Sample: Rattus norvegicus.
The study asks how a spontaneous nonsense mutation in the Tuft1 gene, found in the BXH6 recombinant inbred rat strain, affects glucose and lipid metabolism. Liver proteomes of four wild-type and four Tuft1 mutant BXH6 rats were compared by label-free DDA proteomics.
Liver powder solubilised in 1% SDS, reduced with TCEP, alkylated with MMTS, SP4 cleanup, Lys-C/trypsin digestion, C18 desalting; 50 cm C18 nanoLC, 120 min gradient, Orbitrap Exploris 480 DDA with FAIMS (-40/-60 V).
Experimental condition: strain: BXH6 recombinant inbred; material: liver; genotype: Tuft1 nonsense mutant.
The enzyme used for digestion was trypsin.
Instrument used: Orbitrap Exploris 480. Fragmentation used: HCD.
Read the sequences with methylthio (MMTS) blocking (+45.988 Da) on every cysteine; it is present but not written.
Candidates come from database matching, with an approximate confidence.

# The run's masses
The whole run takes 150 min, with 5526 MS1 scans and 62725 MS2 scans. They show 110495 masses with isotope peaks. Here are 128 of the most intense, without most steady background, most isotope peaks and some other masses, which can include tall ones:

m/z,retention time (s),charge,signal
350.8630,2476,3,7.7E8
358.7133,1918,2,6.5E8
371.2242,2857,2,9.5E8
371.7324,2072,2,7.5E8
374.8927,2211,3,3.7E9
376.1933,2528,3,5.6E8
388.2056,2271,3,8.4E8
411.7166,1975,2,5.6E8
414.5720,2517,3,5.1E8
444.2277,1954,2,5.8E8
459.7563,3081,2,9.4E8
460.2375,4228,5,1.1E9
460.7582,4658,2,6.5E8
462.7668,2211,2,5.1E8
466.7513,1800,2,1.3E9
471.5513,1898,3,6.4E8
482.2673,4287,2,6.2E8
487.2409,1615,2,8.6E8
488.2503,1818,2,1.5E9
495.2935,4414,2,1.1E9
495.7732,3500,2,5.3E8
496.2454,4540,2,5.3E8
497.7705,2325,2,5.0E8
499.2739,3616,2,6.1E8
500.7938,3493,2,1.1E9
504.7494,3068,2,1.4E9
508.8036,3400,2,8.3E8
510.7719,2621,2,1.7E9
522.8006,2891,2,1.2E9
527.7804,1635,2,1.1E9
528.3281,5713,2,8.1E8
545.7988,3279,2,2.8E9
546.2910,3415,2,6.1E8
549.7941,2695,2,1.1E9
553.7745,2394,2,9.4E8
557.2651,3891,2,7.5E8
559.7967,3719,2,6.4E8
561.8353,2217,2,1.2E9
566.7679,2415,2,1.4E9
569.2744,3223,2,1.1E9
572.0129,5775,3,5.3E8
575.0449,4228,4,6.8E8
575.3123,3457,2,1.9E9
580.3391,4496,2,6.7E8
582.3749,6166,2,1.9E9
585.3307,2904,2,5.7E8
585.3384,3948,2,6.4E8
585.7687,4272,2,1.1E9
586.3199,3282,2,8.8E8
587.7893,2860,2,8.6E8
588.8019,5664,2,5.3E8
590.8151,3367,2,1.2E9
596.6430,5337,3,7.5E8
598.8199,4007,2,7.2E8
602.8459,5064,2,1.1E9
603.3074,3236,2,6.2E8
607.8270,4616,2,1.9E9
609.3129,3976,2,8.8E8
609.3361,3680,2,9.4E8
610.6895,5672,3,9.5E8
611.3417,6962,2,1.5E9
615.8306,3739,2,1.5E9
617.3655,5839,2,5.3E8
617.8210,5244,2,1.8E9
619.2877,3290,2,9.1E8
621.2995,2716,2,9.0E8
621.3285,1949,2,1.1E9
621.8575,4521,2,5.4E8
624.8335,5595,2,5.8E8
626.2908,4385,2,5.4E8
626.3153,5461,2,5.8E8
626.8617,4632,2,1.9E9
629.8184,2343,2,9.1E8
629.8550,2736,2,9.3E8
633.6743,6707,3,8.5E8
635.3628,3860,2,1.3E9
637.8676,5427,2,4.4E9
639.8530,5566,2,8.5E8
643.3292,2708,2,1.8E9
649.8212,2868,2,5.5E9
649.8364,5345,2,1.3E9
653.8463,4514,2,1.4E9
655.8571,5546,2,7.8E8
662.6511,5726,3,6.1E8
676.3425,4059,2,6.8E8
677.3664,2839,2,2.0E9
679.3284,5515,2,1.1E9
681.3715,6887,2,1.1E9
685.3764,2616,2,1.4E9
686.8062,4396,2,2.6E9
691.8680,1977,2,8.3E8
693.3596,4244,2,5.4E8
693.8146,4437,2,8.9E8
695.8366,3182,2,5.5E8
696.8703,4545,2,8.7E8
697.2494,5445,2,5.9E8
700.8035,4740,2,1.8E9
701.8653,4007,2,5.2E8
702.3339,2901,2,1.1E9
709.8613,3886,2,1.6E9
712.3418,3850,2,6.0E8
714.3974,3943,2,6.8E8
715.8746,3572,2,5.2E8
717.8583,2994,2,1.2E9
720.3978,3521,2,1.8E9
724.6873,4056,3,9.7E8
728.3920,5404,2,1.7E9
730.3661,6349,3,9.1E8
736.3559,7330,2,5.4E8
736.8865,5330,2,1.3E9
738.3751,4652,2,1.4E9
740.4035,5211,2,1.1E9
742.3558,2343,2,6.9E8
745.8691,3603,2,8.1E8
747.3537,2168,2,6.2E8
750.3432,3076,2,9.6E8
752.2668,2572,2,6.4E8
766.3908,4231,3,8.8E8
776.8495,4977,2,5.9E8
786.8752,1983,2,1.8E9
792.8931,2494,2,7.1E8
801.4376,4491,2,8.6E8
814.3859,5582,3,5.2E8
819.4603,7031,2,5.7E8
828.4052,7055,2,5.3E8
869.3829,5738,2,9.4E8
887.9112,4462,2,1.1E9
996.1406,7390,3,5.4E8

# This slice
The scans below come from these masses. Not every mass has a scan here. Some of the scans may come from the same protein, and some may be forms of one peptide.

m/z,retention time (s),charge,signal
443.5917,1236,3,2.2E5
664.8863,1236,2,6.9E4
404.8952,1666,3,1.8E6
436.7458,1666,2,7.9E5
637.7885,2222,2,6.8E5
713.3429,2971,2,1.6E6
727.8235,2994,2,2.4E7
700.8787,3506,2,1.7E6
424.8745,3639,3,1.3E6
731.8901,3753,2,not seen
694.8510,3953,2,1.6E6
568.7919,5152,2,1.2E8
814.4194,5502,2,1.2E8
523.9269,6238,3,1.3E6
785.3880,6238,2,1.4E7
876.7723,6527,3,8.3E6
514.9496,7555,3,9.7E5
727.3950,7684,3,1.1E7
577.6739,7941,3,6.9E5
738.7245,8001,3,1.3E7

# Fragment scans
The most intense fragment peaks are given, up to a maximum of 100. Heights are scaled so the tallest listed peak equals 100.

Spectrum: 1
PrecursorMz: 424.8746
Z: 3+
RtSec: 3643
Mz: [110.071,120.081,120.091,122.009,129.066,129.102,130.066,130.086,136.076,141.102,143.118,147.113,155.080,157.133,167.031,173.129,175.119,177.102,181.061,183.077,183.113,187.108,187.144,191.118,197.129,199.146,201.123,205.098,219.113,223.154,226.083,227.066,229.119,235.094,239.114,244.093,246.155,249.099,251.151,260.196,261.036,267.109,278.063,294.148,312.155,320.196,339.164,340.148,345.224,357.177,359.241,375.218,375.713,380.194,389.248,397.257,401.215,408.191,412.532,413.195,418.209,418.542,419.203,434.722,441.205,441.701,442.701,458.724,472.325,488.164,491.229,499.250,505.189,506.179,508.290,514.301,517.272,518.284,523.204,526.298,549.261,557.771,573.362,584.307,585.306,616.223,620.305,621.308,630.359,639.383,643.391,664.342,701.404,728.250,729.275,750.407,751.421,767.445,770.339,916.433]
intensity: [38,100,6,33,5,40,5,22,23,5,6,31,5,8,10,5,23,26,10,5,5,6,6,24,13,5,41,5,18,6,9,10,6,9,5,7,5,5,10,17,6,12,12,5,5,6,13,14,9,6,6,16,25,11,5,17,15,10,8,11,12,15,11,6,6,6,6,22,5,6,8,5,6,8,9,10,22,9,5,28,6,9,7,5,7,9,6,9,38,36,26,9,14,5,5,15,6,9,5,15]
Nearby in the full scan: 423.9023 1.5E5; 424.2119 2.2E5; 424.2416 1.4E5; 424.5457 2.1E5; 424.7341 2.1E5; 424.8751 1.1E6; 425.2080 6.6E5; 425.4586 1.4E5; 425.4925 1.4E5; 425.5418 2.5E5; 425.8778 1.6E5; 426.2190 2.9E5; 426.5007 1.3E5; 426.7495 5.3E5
Possible sequences:
1. QDLCQLEHIK (99%)
Peak identities: immonium H at 110.071, y1-H2O at 129.102, y1-NH3 at 130.086, y1 at 147.113, b2-H2O at 226.083, b2-NH3 at 227.066, b2 at 244.093, y2 at 260.196, y5++ at 320.196, b3-H2O at 339.164, b3-NH3 at 340.148, b3 at 357.177, y6-H2O++ at 375.218, y6-NH3++ at 375.713, internal LEH at 380.194, y3 at 397.257, p-NH3+++ at 419.203, y7++ at 458.724, b4-H2O at 488.164, b4 at 506.179, y4-H2O at 508.290, y4 at 526.298, b5-H2O at 616.223, y5 at 639.383, y6-NH3 at 750.407, y6 at 767.445, y7 at 916.433

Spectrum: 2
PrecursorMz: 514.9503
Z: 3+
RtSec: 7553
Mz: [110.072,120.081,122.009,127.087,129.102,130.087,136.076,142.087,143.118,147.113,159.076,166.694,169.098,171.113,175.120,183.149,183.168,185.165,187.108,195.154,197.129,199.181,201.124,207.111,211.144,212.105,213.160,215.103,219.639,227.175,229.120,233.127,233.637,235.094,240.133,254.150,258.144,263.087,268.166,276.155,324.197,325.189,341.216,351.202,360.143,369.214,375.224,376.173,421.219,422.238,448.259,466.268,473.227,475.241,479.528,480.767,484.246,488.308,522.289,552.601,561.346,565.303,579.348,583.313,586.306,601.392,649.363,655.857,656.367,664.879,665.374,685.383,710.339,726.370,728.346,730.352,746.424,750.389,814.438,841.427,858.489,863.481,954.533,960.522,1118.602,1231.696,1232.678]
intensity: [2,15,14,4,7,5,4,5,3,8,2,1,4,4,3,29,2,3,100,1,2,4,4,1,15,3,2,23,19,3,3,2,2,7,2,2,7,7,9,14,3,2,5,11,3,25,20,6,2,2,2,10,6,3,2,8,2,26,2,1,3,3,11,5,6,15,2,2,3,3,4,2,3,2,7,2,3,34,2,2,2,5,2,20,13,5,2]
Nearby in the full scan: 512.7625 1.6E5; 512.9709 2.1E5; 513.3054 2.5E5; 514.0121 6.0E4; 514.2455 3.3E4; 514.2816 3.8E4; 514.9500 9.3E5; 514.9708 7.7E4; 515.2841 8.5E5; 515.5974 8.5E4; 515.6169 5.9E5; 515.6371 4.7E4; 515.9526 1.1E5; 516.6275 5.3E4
Possible sequences:
1. DVPLGTPLCIIVEK (99%)
Peak identities: y1-H2O at 129.102, y1-NH3 at 130.087, internal LG-CO at 143.118, y1 at 147.113, internal GT at 159.076, internal LG at 171.113, internal PL-CO at 183.149, internal IV-CO at 185.165, a2 at 187.108, internal VP at 197.129, internal II-CO at 199.181, internal VE-CO at 201.124, internal PL at 211.144, internal IV at 213.160, b2 at 215.103, internal II at 227.175, internal VE at 229.120, internal LC-CO at 235.094, y2-H2O at 258.144, internal LC at 263.087, internal PLG at 268.166, y2 at 276.155, internal PLC at 360.143, internal PLGT at 369.214, y3 at 375.224, internal LCI at 376.173, internal PLGTP at 466.268, internal PLCI at 473.227, internal CIIV at 475.241, y8++ at 480.767, y4 at 488.308, y9-H2O++ at 522.289, b6-H2O at 565.303, internal PLGTPL at 579.348, b6 at 583.313, internal PLCII at 586.306, y5 at 601.392, y12-H2O++ at 655.857, y12-NH3++ at 656.367, y12++ at 664.879, y6 at 750.389, y7 at 863.481, y8 at 960.522, y10 at 1118.602, y11 at 1231.696

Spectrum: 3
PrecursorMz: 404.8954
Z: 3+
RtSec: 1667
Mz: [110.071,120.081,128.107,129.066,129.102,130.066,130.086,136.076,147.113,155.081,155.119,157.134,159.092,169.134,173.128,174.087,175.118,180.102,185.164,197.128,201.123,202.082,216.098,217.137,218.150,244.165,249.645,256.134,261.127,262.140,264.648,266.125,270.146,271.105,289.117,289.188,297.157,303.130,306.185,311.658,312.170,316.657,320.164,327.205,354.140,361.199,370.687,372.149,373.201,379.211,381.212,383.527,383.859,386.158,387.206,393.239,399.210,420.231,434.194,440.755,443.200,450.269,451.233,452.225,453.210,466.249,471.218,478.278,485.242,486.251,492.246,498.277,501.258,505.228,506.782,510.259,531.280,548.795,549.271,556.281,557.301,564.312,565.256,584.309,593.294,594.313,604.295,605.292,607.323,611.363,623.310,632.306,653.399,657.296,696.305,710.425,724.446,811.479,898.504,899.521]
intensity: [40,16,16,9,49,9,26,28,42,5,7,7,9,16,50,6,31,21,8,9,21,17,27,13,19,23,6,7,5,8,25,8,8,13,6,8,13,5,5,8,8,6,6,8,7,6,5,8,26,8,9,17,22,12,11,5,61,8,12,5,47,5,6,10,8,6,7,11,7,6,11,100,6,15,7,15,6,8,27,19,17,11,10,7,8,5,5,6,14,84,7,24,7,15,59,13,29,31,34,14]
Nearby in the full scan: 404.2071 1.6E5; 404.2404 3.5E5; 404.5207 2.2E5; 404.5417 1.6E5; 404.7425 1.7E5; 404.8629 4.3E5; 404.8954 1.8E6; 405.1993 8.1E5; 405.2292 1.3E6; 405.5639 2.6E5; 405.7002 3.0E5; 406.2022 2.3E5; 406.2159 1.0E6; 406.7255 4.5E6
Possible sequences:
1. VTNSSIIVSHR (99%)
Peak identities: immonium H at 110.071, a2 at 173.128, y1 at 175.118, b2 at 201.123, y4++ at 249.645, b3-H2O at 297.157, internal TNS at 303.130, y5++ at 306.185, y3 at 399.210, y8-H2O++ at 440.755, b5-H2O at 471.218, y4 at 498.277, y9++ at 506.782, y10-NH3++ at 548.795, y10++ at 557.301, b6-H2O at 584.309, y5 at 611.363, y6 at 724.446, y7 at 811.479, y8 at 898.504
Looks chimeric with: GRNDLM[Oxidation]EYAK/3 at m/z 404.86, with y1 at 147.113, y2 at 218.150, y3 at 381.212, b4 at 443.200, y4 at 510.259, b5 at 556.281, y5 at 657.296

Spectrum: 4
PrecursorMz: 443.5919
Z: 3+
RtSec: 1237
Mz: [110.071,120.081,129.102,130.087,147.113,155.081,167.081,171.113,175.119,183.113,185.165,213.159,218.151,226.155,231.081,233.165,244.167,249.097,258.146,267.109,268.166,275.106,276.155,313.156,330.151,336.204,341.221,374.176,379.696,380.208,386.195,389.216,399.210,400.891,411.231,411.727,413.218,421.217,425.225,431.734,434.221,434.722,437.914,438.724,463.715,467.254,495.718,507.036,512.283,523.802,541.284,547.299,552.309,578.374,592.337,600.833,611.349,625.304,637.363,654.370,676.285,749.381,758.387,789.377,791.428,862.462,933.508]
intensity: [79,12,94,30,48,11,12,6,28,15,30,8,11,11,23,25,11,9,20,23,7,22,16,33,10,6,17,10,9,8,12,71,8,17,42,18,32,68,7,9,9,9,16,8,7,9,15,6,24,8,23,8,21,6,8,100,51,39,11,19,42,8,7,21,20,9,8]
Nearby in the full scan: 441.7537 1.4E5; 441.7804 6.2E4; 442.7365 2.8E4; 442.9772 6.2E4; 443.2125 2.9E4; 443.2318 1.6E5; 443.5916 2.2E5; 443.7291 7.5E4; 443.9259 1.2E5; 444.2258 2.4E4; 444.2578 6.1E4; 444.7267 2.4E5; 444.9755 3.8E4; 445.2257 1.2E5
Possible sequences:
1. KPGLAAHIQTHR (99%)
Peak identities: immonium H at 110.071, y1 at 175.119, b2 at 226.155, internal PGL at 268.166, y11+++ at 400.891, y7++ at 431.734, p-NH3+++ at 437.914, y8++ at 467.254, y9++ at 523.802, y4 at 541.284, internal PGLAAH at 547.299, y10++ at 552.309, y11++ at 600.833, y5 at 654.370, y6 at 791.428, y7 at 862.462, y8 at 933.508

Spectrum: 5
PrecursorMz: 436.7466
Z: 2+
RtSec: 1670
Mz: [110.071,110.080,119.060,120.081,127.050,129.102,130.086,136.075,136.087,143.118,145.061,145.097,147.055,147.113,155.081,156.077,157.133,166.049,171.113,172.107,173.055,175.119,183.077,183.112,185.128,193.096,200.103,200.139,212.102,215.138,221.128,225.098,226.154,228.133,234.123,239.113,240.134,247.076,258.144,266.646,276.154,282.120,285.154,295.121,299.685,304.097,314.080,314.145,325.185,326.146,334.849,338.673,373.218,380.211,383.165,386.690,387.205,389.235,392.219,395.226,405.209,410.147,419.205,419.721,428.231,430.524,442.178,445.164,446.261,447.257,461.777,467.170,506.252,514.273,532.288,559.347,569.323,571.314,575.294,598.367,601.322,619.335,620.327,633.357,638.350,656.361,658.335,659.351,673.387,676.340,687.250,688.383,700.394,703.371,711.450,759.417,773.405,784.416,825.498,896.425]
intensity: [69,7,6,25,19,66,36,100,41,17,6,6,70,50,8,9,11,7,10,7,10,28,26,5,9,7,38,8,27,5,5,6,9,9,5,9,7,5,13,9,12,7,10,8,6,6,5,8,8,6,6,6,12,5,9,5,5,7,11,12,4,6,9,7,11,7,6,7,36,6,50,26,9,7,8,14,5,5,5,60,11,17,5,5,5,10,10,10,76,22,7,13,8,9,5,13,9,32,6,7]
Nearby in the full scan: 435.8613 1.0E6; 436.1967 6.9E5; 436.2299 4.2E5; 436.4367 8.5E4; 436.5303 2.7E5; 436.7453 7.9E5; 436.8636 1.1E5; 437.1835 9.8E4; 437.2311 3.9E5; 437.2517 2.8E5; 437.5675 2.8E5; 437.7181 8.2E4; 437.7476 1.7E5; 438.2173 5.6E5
Possible sequences:
1. AQNIGLEK (99%)
Peak identities: y1-H2O at 129.102, y1-NH3 at 130.086, y1 at 147.113, a2 at 172.107, b2-NH3 at 183.077, b2 at 200.103, y2-H2O at 258.144, y2 at 276.154, internal NIG at 285.154, b3 at 314.145, y3 at 389.235, y7-H2O++ at 392.219, p-NH3++ at 428.231, y4 at 446.261, y5 at 559.347, y6-NH3 at 656.361, y6 at 673.387, y7-NH3 at 784.416

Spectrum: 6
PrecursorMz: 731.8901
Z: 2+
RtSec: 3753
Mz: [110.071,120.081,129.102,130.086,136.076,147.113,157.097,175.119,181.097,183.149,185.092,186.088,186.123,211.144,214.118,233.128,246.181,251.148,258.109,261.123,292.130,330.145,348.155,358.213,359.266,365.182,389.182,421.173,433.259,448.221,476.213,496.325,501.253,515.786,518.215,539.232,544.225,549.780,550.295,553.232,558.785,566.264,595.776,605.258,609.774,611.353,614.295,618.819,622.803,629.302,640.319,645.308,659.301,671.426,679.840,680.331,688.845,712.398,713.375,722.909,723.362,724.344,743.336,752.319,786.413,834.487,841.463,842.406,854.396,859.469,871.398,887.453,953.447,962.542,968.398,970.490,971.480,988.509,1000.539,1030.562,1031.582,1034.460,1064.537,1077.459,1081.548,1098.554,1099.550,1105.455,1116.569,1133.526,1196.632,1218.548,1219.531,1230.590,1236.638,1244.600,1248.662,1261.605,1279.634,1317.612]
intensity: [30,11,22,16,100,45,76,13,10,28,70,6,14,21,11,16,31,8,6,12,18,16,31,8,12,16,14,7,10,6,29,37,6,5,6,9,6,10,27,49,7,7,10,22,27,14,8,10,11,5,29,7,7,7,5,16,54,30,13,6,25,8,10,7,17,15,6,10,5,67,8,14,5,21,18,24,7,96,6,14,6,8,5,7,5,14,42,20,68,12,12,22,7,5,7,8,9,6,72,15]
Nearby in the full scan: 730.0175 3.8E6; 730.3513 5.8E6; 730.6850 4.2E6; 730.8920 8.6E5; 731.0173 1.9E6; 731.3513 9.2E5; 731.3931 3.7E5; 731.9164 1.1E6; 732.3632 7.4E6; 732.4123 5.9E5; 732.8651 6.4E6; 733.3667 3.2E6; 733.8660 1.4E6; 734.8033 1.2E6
Possible sequences:
1. SPYQKFTDHLVK (99%)
Peak identities: immonium H at 110.071, immonium F at 120.081, y1-H2O at 129.102, y1-NH3 at 130.086, immonium Y at 136.076, y1 at 147.113, a2 at 157.097, b2 at 185.092, y2 at 246.181, b3-H2O at 330.145, b3 at 348.155, y3 at 359.266, internal PYQ at 389.182, a4 at 448.221, b4 at 476.213, y4 at 496.325, y5 at 611.353, y6 at 712.398, y7-H2O at 841.463, y7 at 859.469

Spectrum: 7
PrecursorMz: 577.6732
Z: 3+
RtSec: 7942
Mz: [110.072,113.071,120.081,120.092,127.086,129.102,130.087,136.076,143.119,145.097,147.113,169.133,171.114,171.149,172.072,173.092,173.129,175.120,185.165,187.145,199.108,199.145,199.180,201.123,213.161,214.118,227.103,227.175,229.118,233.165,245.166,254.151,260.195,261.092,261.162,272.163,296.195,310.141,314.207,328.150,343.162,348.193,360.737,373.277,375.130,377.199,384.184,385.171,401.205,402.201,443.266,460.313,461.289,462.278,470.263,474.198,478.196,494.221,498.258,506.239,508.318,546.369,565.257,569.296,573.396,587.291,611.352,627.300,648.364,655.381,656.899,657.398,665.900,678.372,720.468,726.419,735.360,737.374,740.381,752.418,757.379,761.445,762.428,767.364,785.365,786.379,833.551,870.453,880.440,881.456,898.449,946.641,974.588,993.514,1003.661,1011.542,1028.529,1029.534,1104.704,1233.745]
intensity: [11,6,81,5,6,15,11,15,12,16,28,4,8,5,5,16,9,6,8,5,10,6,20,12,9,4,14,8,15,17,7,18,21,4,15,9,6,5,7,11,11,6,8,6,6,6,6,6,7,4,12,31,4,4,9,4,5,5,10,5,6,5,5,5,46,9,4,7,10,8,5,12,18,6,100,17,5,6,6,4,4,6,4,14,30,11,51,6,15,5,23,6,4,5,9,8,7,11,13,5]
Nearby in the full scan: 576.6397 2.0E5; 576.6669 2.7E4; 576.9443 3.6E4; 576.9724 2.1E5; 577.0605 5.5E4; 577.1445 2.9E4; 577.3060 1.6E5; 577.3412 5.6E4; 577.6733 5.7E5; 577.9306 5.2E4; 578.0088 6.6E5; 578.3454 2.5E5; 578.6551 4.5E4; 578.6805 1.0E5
Possible sequences:
1. ATVEPETGLLFLSLLK (99%)
Peak identities: immonium F at 120.081, y1-H2O at 129.102, y1-NH3 at 130.087, internal GL-CO at 143.119, a2 at 145.097, y1 at 147.113, internal GL at 171.114, b2 at 173.092, internal TV-CO at 173.129, y3++ at 187.145, internal EP-CO at 199.108, internal LL-CO at 199.180, internal TV at 201.123, internal EP at 227.103, internal LL at 227.175, internal VE at 229.118, internal LF-CO at 233.165, b3-H2O at 254.151, y2 at 260.195, internal LF at 261.162, b3 at 272.163, internal LSL-H2O at 296.195, internal PET-H2O at 310.141, internal LSL at 314.207, internal PET at 328.150, internal FLS at 348.193, y6++ at 360.737, y3 at 373.277, internal PETG at 385.171, b4 at 401.205, y4 at 460.313, a5 at 470.263, b5 at 498.258, y5 at 573.396, b6 at 627.300, y12-H2O++ at 656.899, y12-NH3++ at 657.398, y12++ at 665.900, y6 at 720.468, a8 at 757.379, b8-H2O at 767.364, b8 at 785.365, y7 at 833.551, a9 at 870.453, b9-H2O at 880.440, b9 at 898.449, y8 at 946.641, b10-H2O at 993.514, y9 at 1003.661, b10 at 1011.542, y10 at 1104.704, y11 at 1233.745

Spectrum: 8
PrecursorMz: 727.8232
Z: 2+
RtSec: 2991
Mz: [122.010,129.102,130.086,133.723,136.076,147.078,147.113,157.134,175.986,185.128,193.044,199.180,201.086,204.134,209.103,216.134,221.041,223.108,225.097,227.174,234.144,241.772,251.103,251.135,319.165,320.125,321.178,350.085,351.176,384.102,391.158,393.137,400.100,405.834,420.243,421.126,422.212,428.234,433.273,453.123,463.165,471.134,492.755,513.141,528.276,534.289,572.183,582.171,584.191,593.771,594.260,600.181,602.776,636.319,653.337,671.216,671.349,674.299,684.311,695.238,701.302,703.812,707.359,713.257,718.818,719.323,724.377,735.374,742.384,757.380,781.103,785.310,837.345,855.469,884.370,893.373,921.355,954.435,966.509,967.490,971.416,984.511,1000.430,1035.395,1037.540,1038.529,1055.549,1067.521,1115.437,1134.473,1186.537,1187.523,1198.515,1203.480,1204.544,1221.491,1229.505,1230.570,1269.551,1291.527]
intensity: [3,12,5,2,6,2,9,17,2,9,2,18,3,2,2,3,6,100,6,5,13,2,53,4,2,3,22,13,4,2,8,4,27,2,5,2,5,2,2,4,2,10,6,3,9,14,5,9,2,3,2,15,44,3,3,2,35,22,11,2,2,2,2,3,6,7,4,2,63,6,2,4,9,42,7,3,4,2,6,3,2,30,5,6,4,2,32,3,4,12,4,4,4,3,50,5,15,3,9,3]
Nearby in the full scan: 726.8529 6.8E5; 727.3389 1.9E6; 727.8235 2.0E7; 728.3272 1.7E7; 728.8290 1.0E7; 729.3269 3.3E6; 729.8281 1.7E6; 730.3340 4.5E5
Possible sequences:
1. SYCAEIAHNVSSK (99%)
Peak identities: y1-H2O at 129.102, y1-NH3 at 130.086, immonium Y at 136.076, y1 at 147.113, internal IA-CO at 157.134, internal IA at 185.128, internal CA-CO at 193.044, internal AE at 201.086, internal AH at 209.103, y2-H2O at 216.134, internal CA at 221.041, a2 at 223.108, y2 at 234.144, b2 at 251.103, y3 at 321.178, internal CAE at 350.085, internal HNV at 351.176, internal YCA at 384.102, b3 at 400.100, y4 at 420.243, internal AHNV at 422.212, y8++ at 428.234, b4-H2O at 453.123, internal CAEI at 463.165, b4 at 471.134, y9++ at 492.755, y10++ at 528.276, y5 at 534.289, a5 at 572.183, b5-H2O at 582.171, y11-H2O++ at 593.771, y11-NH3++ at 594.260, b5 at 600.181, y11++ at 602.776, y6-H2O at 653.337, y6 at 671.349, y12++ at 684.311, b6 at 713.257, p-H2O++ at 718.818, p-H2O++ 13C at 719.323, y7-H2O at 724.377, y7 at 742.384, y8 at 855.469, b8 at 921.355, y9-H2O at 966.509, y9-NH3 at 967.490, y9 at 984.511, b9 at 1035.395, y10-H2O at 1037.540, y10-NH3 at 1038.529, y10 at 1055.549, b10 at 1134.473, y11-H2O at 1186.537, y11-NH3 at 1187.523, b11-H2O at 1203.480, y11 at 1204.544, b11 at 1221.491, b12-NH3 at 1291.527

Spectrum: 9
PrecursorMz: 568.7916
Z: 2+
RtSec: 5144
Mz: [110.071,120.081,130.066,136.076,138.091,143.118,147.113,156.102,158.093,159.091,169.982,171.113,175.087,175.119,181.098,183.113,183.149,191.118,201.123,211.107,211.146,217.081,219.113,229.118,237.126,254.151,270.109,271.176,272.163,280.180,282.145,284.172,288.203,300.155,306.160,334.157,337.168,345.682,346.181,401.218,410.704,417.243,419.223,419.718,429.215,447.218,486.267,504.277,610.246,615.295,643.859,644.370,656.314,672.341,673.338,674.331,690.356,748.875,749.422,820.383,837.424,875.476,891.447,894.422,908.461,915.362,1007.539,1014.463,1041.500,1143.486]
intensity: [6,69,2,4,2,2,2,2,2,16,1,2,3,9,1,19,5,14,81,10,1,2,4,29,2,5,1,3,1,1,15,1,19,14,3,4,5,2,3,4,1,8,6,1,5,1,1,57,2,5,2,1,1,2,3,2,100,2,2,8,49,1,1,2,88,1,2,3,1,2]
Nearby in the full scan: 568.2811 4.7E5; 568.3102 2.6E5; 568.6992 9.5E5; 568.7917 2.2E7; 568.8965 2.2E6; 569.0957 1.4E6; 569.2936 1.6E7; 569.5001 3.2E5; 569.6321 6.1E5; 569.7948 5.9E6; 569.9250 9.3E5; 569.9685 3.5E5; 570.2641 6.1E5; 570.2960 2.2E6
Possible sequences:
1. EVAFWSELR (99%)
Peak identities: immonium F at 120.081, internal VA-CO at 143.118, y1-NH3 at 158.093, immonium W at 159.091, internal VA at 171.113, y1 at 175.119, internal AF-CO at 191.118, a2 at 201.123, b2-H2O at 211.107, internal SE at 217.081, internal AF at 219.113, b2 at 229.118, y2-NH3 at 271.176, a3 at 272.163, b3-H2O at 282.145, y2 at 288.203, b3 at 300.155, internal FW-CO at 306.160, internal FW at 334.157, y5-NH3++ at 337.168, y5++ at 345.682, y6-NH3++ at 410.704, y3 at 417.243, b4-H2O at 429.215, y4-H2O at 486.267, y4 at 504.277, b5-H2O at 615.295, y5-H2O at 672.341, y5 at 690.356, y6 at 837.424, y7 at 908.461, y8 at 1007.539

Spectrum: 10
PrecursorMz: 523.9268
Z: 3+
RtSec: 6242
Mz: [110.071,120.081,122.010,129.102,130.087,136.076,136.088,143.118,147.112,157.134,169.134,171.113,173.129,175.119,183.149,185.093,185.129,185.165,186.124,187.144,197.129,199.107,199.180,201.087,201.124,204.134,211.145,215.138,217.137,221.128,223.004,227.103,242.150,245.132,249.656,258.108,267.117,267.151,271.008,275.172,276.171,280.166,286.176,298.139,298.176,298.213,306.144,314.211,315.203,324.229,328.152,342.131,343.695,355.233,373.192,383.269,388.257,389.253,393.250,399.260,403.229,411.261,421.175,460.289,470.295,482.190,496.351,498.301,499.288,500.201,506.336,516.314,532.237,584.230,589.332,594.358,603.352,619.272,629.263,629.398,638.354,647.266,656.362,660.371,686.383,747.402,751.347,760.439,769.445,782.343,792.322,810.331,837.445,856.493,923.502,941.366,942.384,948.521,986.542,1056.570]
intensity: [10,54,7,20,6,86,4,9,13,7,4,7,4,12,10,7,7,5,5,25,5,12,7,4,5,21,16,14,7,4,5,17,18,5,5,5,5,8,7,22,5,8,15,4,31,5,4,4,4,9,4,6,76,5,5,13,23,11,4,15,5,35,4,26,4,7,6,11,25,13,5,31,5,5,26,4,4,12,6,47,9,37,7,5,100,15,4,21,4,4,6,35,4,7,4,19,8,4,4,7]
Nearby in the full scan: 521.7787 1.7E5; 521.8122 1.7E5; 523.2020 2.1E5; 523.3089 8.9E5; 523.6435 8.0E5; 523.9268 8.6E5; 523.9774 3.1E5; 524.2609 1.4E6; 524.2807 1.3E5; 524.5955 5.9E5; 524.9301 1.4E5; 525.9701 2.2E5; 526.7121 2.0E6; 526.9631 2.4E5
Possible sequences:
1. DPETGFYMLQLAGK (99%)
Peak identities: immonium F at 120.081, y1-H2O at 129.102, y1-NH3 at 130.087, immonium Y at 136.076, y1 at 147.112, a2 at 185.093, y2-H2O at 186.124, y2 at 204.134, internal LAG at 242.150, y3 at 275.172, internal TGF at 306.144, y6++ at 315.203, internal PET at 328.152, b3 at 342.131, internal LQL at 355.233, internal MLQ at 373.192, y4 at 388.257, b5-H2O at 482.190, y5-NH3 at 499.288, b5 at 500.201, y5 at 516.314, internal PETGF at 532.237, a6 at 619.272, b6-H2O at 629.263, y6 at 629.398, b6 at 647.266, y7 at 760.439, b7-H2O at 792.322, b7 at 810.331, y8 at 923.502, b8 at 941.366
Looks chimeric with: TIAIIAEGIPEALTR/3 at m/z 523.31, with y1 at 175.119, b2 at 215.138, b3 at 286.176, y3 at 389.253, b4 at 399.260, y4 at 460.289, y5 at 589.332, y6 at 686.383, b8 at 769.445, y8 at 856.493, y10 at 1056.570

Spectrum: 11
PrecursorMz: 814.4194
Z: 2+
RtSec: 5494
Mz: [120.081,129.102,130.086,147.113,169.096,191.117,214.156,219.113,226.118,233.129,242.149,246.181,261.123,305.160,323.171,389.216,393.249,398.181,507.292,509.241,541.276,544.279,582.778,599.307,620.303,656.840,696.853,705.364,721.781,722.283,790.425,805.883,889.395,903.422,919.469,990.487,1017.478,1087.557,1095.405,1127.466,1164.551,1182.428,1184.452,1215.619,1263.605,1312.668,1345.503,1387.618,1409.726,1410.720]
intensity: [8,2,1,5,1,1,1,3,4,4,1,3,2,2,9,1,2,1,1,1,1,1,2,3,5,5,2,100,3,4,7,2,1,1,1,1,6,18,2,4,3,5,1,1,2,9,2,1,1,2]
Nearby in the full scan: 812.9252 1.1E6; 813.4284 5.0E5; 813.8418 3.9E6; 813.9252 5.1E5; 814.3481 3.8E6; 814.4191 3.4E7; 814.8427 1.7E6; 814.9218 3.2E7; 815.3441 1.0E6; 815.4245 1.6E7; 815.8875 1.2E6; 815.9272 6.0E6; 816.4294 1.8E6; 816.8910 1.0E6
Possible sequences:
1. FAPPQPAEPWNFVK (99%)
Peak identities: immonium F at 120.081, y1-H2O at 129.102, y1-NH3 at 130.086, y1 at 147.113, internal AP at 169.096, a2 at 191.117, b2 at 219.113, internal PQ at 226.118, y2 at 246.181, internal PPQ at 323.171, y3 at 393.249, internal PWN at 398.181, y4 at 507.292, b5 at 541.276, y9++ at 544.279, y10-H2O++ at 599.307, internal PPQPAE at 620.303, y11++ at 656.840, y12-NH3++ at 696.853, y12++ at 705.364, y6 at 790.425, y7 at 919.469, y9 at 1087.557, y10 at 1215.619, y11 at 1312.668, y12 at 1409.726, y12 13C at 1410.720

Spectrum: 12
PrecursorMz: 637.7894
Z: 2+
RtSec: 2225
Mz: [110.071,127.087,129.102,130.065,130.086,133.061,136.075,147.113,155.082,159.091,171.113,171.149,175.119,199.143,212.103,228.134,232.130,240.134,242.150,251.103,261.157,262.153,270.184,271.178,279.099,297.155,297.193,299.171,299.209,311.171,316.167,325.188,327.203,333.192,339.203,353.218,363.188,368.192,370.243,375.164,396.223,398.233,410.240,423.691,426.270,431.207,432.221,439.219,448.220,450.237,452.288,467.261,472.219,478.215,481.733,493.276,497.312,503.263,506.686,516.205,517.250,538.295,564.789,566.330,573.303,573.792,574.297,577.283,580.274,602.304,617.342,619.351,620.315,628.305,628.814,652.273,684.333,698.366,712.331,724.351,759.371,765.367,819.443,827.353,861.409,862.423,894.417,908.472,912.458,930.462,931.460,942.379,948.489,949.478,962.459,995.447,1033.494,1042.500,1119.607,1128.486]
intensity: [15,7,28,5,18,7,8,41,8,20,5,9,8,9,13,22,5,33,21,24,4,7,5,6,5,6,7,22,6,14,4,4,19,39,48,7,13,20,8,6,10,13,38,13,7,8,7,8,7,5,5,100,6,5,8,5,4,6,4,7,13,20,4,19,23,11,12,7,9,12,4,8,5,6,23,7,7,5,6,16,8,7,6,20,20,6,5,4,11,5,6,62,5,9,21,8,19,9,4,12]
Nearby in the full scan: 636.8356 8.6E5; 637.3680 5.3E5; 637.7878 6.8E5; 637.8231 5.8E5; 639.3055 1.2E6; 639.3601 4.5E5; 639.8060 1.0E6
Possible sequences:
1. DRDEPVDDWK (99%)
Peak identities: y1-H2O at 129.102, y1-NH3 at 130.086, y1 at 147.113, immonium W at 159.091, y2-NH3 at 316.167, y2 at 333.192, y3 at 448.220, b4 at 516.205, y9++ at 580.274, a6 at 684.333, b6 at 712.331, y6 at 759.371, b7 at 827.353, b8 at 942.379

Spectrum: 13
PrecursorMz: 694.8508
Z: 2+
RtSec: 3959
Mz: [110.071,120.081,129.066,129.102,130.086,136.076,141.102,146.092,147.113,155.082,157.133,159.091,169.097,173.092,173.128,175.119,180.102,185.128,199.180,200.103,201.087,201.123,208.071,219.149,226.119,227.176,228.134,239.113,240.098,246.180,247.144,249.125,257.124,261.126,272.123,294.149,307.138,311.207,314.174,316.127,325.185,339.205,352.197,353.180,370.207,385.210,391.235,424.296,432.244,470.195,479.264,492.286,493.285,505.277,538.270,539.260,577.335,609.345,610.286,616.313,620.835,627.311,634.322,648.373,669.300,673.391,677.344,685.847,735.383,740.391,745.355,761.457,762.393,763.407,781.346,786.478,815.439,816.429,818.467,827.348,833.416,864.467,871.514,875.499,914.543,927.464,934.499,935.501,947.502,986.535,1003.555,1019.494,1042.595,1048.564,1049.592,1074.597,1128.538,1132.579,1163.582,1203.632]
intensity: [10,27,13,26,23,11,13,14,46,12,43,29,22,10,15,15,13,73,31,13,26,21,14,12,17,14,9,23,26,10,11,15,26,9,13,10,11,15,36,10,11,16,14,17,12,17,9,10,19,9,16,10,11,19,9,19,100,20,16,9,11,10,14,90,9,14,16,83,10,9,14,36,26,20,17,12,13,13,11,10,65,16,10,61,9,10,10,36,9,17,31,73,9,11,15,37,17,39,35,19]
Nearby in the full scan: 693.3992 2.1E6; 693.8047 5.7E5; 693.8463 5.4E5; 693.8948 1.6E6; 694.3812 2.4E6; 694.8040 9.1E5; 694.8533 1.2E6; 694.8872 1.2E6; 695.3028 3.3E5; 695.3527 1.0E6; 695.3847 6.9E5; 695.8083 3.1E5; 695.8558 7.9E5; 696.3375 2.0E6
Possible sequences:
1. QQIWAQEGGPFK (99%)
Peak identities: immonium F at 120.081, y1-H2O at 129.102, y1-NH3 at 130.086, y1 at 147.113, immonium W at 159.091, b2-H2O at 239.113, b2-NH3 at 240.098, b2 at 257.124, b3-H2O at 352.197, b3-NH3 at 353.180, b3 at 370.207, y3 at 391.235, y5 at 505.277, b4-NH3 at 539.260, y6-H2O at 616.313, y6 at 634.322, p-H2O++ at 685.847, y7-NH3 at 745.355, y8 at 833.416, y9 at 1019.494, y10 at 1132.579
Looks chimeric with: LAEAQNIAPSFVK/2 at m/z 694.38, with b2 at 185.128, y2 at 246.180, b4 at 385.210, y5 at 577.335, b6 at 627.311, y6 at 648.373, b7 at 740.391, y7 at 761.457, y8 at 875.499, y9 at 1003.555, y10 at 1074.597, y11 at 1203.632

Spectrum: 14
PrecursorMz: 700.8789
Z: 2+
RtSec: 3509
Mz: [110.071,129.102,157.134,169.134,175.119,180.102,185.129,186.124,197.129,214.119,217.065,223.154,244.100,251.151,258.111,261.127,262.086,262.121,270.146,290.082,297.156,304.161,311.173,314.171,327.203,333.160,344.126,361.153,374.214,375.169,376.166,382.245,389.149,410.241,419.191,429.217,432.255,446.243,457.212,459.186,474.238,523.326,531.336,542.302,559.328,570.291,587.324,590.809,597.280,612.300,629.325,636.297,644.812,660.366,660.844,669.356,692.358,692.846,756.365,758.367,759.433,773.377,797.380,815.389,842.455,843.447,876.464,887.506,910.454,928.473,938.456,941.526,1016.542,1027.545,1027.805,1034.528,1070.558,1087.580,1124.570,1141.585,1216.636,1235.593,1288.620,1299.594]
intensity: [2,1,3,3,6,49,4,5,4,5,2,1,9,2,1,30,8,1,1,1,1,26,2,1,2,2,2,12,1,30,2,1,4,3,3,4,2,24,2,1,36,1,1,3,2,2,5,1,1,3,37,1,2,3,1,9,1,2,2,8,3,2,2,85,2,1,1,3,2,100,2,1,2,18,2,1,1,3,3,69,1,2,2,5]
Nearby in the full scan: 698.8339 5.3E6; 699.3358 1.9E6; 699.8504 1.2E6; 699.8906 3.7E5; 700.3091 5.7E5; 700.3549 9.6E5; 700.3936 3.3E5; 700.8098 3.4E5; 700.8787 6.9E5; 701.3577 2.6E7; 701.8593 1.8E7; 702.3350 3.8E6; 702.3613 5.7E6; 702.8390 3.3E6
Possible sequences:
1. ALEAEQVEVTVGR (90%)
Peak identities: a2 at 157.134, y1 at 175.119, b2 at 185.129, b3 at 314.171, y4 at 432.255, y6 at 660.366, p-NH3++ at 692.358, y7 at 759.433, y8 at 887.506, y9 at 1016.542, y10-NH3 at 1070.558, y10 at 1087.580, y11 at 1216.636

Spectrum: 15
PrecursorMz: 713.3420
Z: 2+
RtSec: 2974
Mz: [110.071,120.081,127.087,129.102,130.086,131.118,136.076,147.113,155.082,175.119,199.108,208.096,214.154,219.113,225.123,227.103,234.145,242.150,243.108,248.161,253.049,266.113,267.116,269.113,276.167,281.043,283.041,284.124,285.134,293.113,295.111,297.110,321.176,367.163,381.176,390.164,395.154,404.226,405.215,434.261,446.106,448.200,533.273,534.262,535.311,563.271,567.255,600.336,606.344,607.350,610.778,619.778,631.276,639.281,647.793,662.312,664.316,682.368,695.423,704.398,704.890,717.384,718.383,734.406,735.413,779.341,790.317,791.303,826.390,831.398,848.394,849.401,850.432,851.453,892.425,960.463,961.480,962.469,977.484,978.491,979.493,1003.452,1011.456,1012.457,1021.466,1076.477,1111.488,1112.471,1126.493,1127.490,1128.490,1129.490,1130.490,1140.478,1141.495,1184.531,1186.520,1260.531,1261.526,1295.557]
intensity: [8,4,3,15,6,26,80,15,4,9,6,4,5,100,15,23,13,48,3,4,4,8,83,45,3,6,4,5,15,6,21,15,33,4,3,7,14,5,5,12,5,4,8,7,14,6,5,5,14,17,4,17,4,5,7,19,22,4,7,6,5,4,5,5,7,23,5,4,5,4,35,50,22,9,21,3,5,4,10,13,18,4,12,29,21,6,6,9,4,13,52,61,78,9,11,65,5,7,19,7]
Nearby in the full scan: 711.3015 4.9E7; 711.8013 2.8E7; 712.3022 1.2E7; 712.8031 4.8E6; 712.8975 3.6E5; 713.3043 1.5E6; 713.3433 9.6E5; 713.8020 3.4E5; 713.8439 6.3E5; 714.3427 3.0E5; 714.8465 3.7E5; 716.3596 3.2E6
Possible sequences:
1. LQYEIDTGEETK (99%)
Peak identities: y1-H2O at 129.102, y1-NH3 at 130.086, immonium Y at 136.076, y1 at 147.113, a2 at 214.154, b2-NH3 at 225.123, b2 at 242.150, y2 at 248.161, b3 at 405.215, y5 at 563.271, y11-H2O++ at 647.793, y6 at 664.316, y7 at 779.341, y8 at 892.425, y9-H2O at 1003.452, y9 at 1021.466, y10 at 1184.531, y11-NH3 at 1295.557

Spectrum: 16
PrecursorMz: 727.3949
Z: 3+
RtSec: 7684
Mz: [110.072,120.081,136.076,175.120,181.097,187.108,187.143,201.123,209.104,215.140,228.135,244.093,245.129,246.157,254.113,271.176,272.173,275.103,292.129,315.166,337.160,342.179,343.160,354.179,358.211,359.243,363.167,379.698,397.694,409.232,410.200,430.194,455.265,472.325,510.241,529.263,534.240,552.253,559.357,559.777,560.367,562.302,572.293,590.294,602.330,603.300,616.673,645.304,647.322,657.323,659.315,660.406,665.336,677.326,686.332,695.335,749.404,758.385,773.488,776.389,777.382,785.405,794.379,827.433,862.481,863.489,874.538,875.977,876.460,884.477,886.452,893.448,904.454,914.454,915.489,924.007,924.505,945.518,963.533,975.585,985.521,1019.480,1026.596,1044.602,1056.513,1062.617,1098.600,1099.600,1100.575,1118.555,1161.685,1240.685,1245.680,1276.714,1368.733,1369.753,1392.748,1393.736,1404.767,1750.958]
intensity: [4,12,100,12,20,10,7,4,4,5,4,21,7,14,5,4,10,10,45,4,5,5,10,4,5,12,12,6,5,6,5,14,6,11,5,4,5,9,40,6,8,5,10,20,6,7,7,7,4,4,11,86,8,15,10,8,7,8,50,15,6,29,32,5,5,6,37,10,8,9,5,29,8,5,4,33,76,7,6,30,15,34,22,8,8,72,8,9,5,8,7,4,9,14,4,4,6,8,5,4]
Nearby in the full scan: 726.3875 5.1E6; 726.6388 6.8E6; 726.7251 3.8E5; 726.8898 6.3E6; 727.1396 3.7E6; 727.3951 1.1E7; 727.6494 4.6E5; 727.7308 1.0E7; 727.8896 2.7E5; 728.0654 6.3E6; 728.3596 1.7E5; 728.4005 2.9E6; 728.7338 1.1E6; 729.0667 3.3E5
Possible sequences:
1. YQAGGLSVQDVSTTLTSLLAR (99%)
Peak identities: immonium Y at 136.076, y1 at 175.120, internal SV at 187.108, internal TL-CO at 187.143, internal LS at 201.123, internal TL at 215.140, internal VQ at 228.135, internal QD at 244.093, y2 at 246.157, y5-H2O++ at 271.176, b2-NH3 at 275.103, b2 at 292.129, internal SVQ at 315.166, internal VQD at 343.160, y3 at 359.243, b3 at 363.167, internal SVQD at 430.194, y4 at 472.325, y5 at 559.357, a6 at 562.302, b6 at 590.294, b7-H2O at 659.315, y6 at 660.406, b7 at 677.326, b8-H2O at 758.385, y7 at 773.488, b8 at 776.389, y8 at 874.538, a9 at 876.460, b9 at 904.454, y9 at 975.585, b10 at 1019.480, y10-H2O at 1044.602, y10 at 1062.617, b11 at 1118.555, y11 at 1161.685, y12 at 1276.714, y13 at 1404.767

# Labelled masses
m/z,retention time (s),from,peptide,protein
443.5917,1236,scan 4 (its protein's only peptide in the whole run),KPGLAAHIQTHR,Map4k5 (rests on one peptide)
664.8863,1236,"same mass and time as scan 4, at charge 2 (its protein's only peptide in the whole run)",KPGLAAHIQTHR,Map4k5 (rests on one peptide)
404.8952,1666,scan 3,VTNSSIIVSHR,Fbxo6
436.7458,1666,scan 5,AQNIGLEK,Eppk1
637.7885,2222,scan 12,DRDEPVDDWK,Fbxo6
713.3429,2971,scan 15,LQYEIDTGEETK,Hspa14
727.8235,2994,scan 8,SYCAEIAHNVSSK,Rpl32
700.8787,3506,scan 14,ALEAEQVEVTVGR,Eppk1
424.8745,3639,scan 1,QDLCQLEHIK,Eppk1
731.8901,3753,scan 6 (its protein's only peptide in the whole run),SPYQKFTDHLVK,RCG27889 (A6IE69) (rests on one peptide)
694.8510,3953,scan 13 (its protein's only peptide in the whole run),QQIWAQEGGPFK,Mrpl32 (rests on one peptide)
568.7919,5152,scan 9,EVAFWSELR,Ces1d
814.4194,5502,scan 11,FAPPQPAEPWNFVK,Ces1d
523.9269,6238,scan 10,DPETGFYMLQLAGK,Eppk1
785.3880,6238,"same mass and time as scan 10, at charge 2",DPETGFYMLQLAGK,Eppk1
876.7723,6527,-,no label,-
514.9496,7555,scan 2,DVPLGTPLCIIVEK,Dlat
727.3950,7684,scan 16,YQAGGLSVQDVSTTLTSLLAR,Eppk1
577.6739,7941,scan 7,ATVEPETGLLFLSLLK,Eppk1
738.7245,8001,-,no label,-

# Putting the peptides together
- Scans 1, 5, 7, 10, 14 and 16: 6 peptides of Epiplakin 1 (Eppk1, A0A8I6AHY5). These scans cover residues 1827-1834, 1889-1898, 2110-2122, 2415-2428, 2483-2503 and 4472-4487 of its 4488 residues.
- Scans 3 and 12: 2 peptides of F-box only protein 6 (Fbxo6, Q923V4). These scans cover residues 58-67 and 241-251 of its 284 residues.
- Scans 9 and 11: 2 peptides of Carboxylesterase 1D (Ces1d, P16303). These scans cover residues 65-78 and 541-549 of its 565 residues.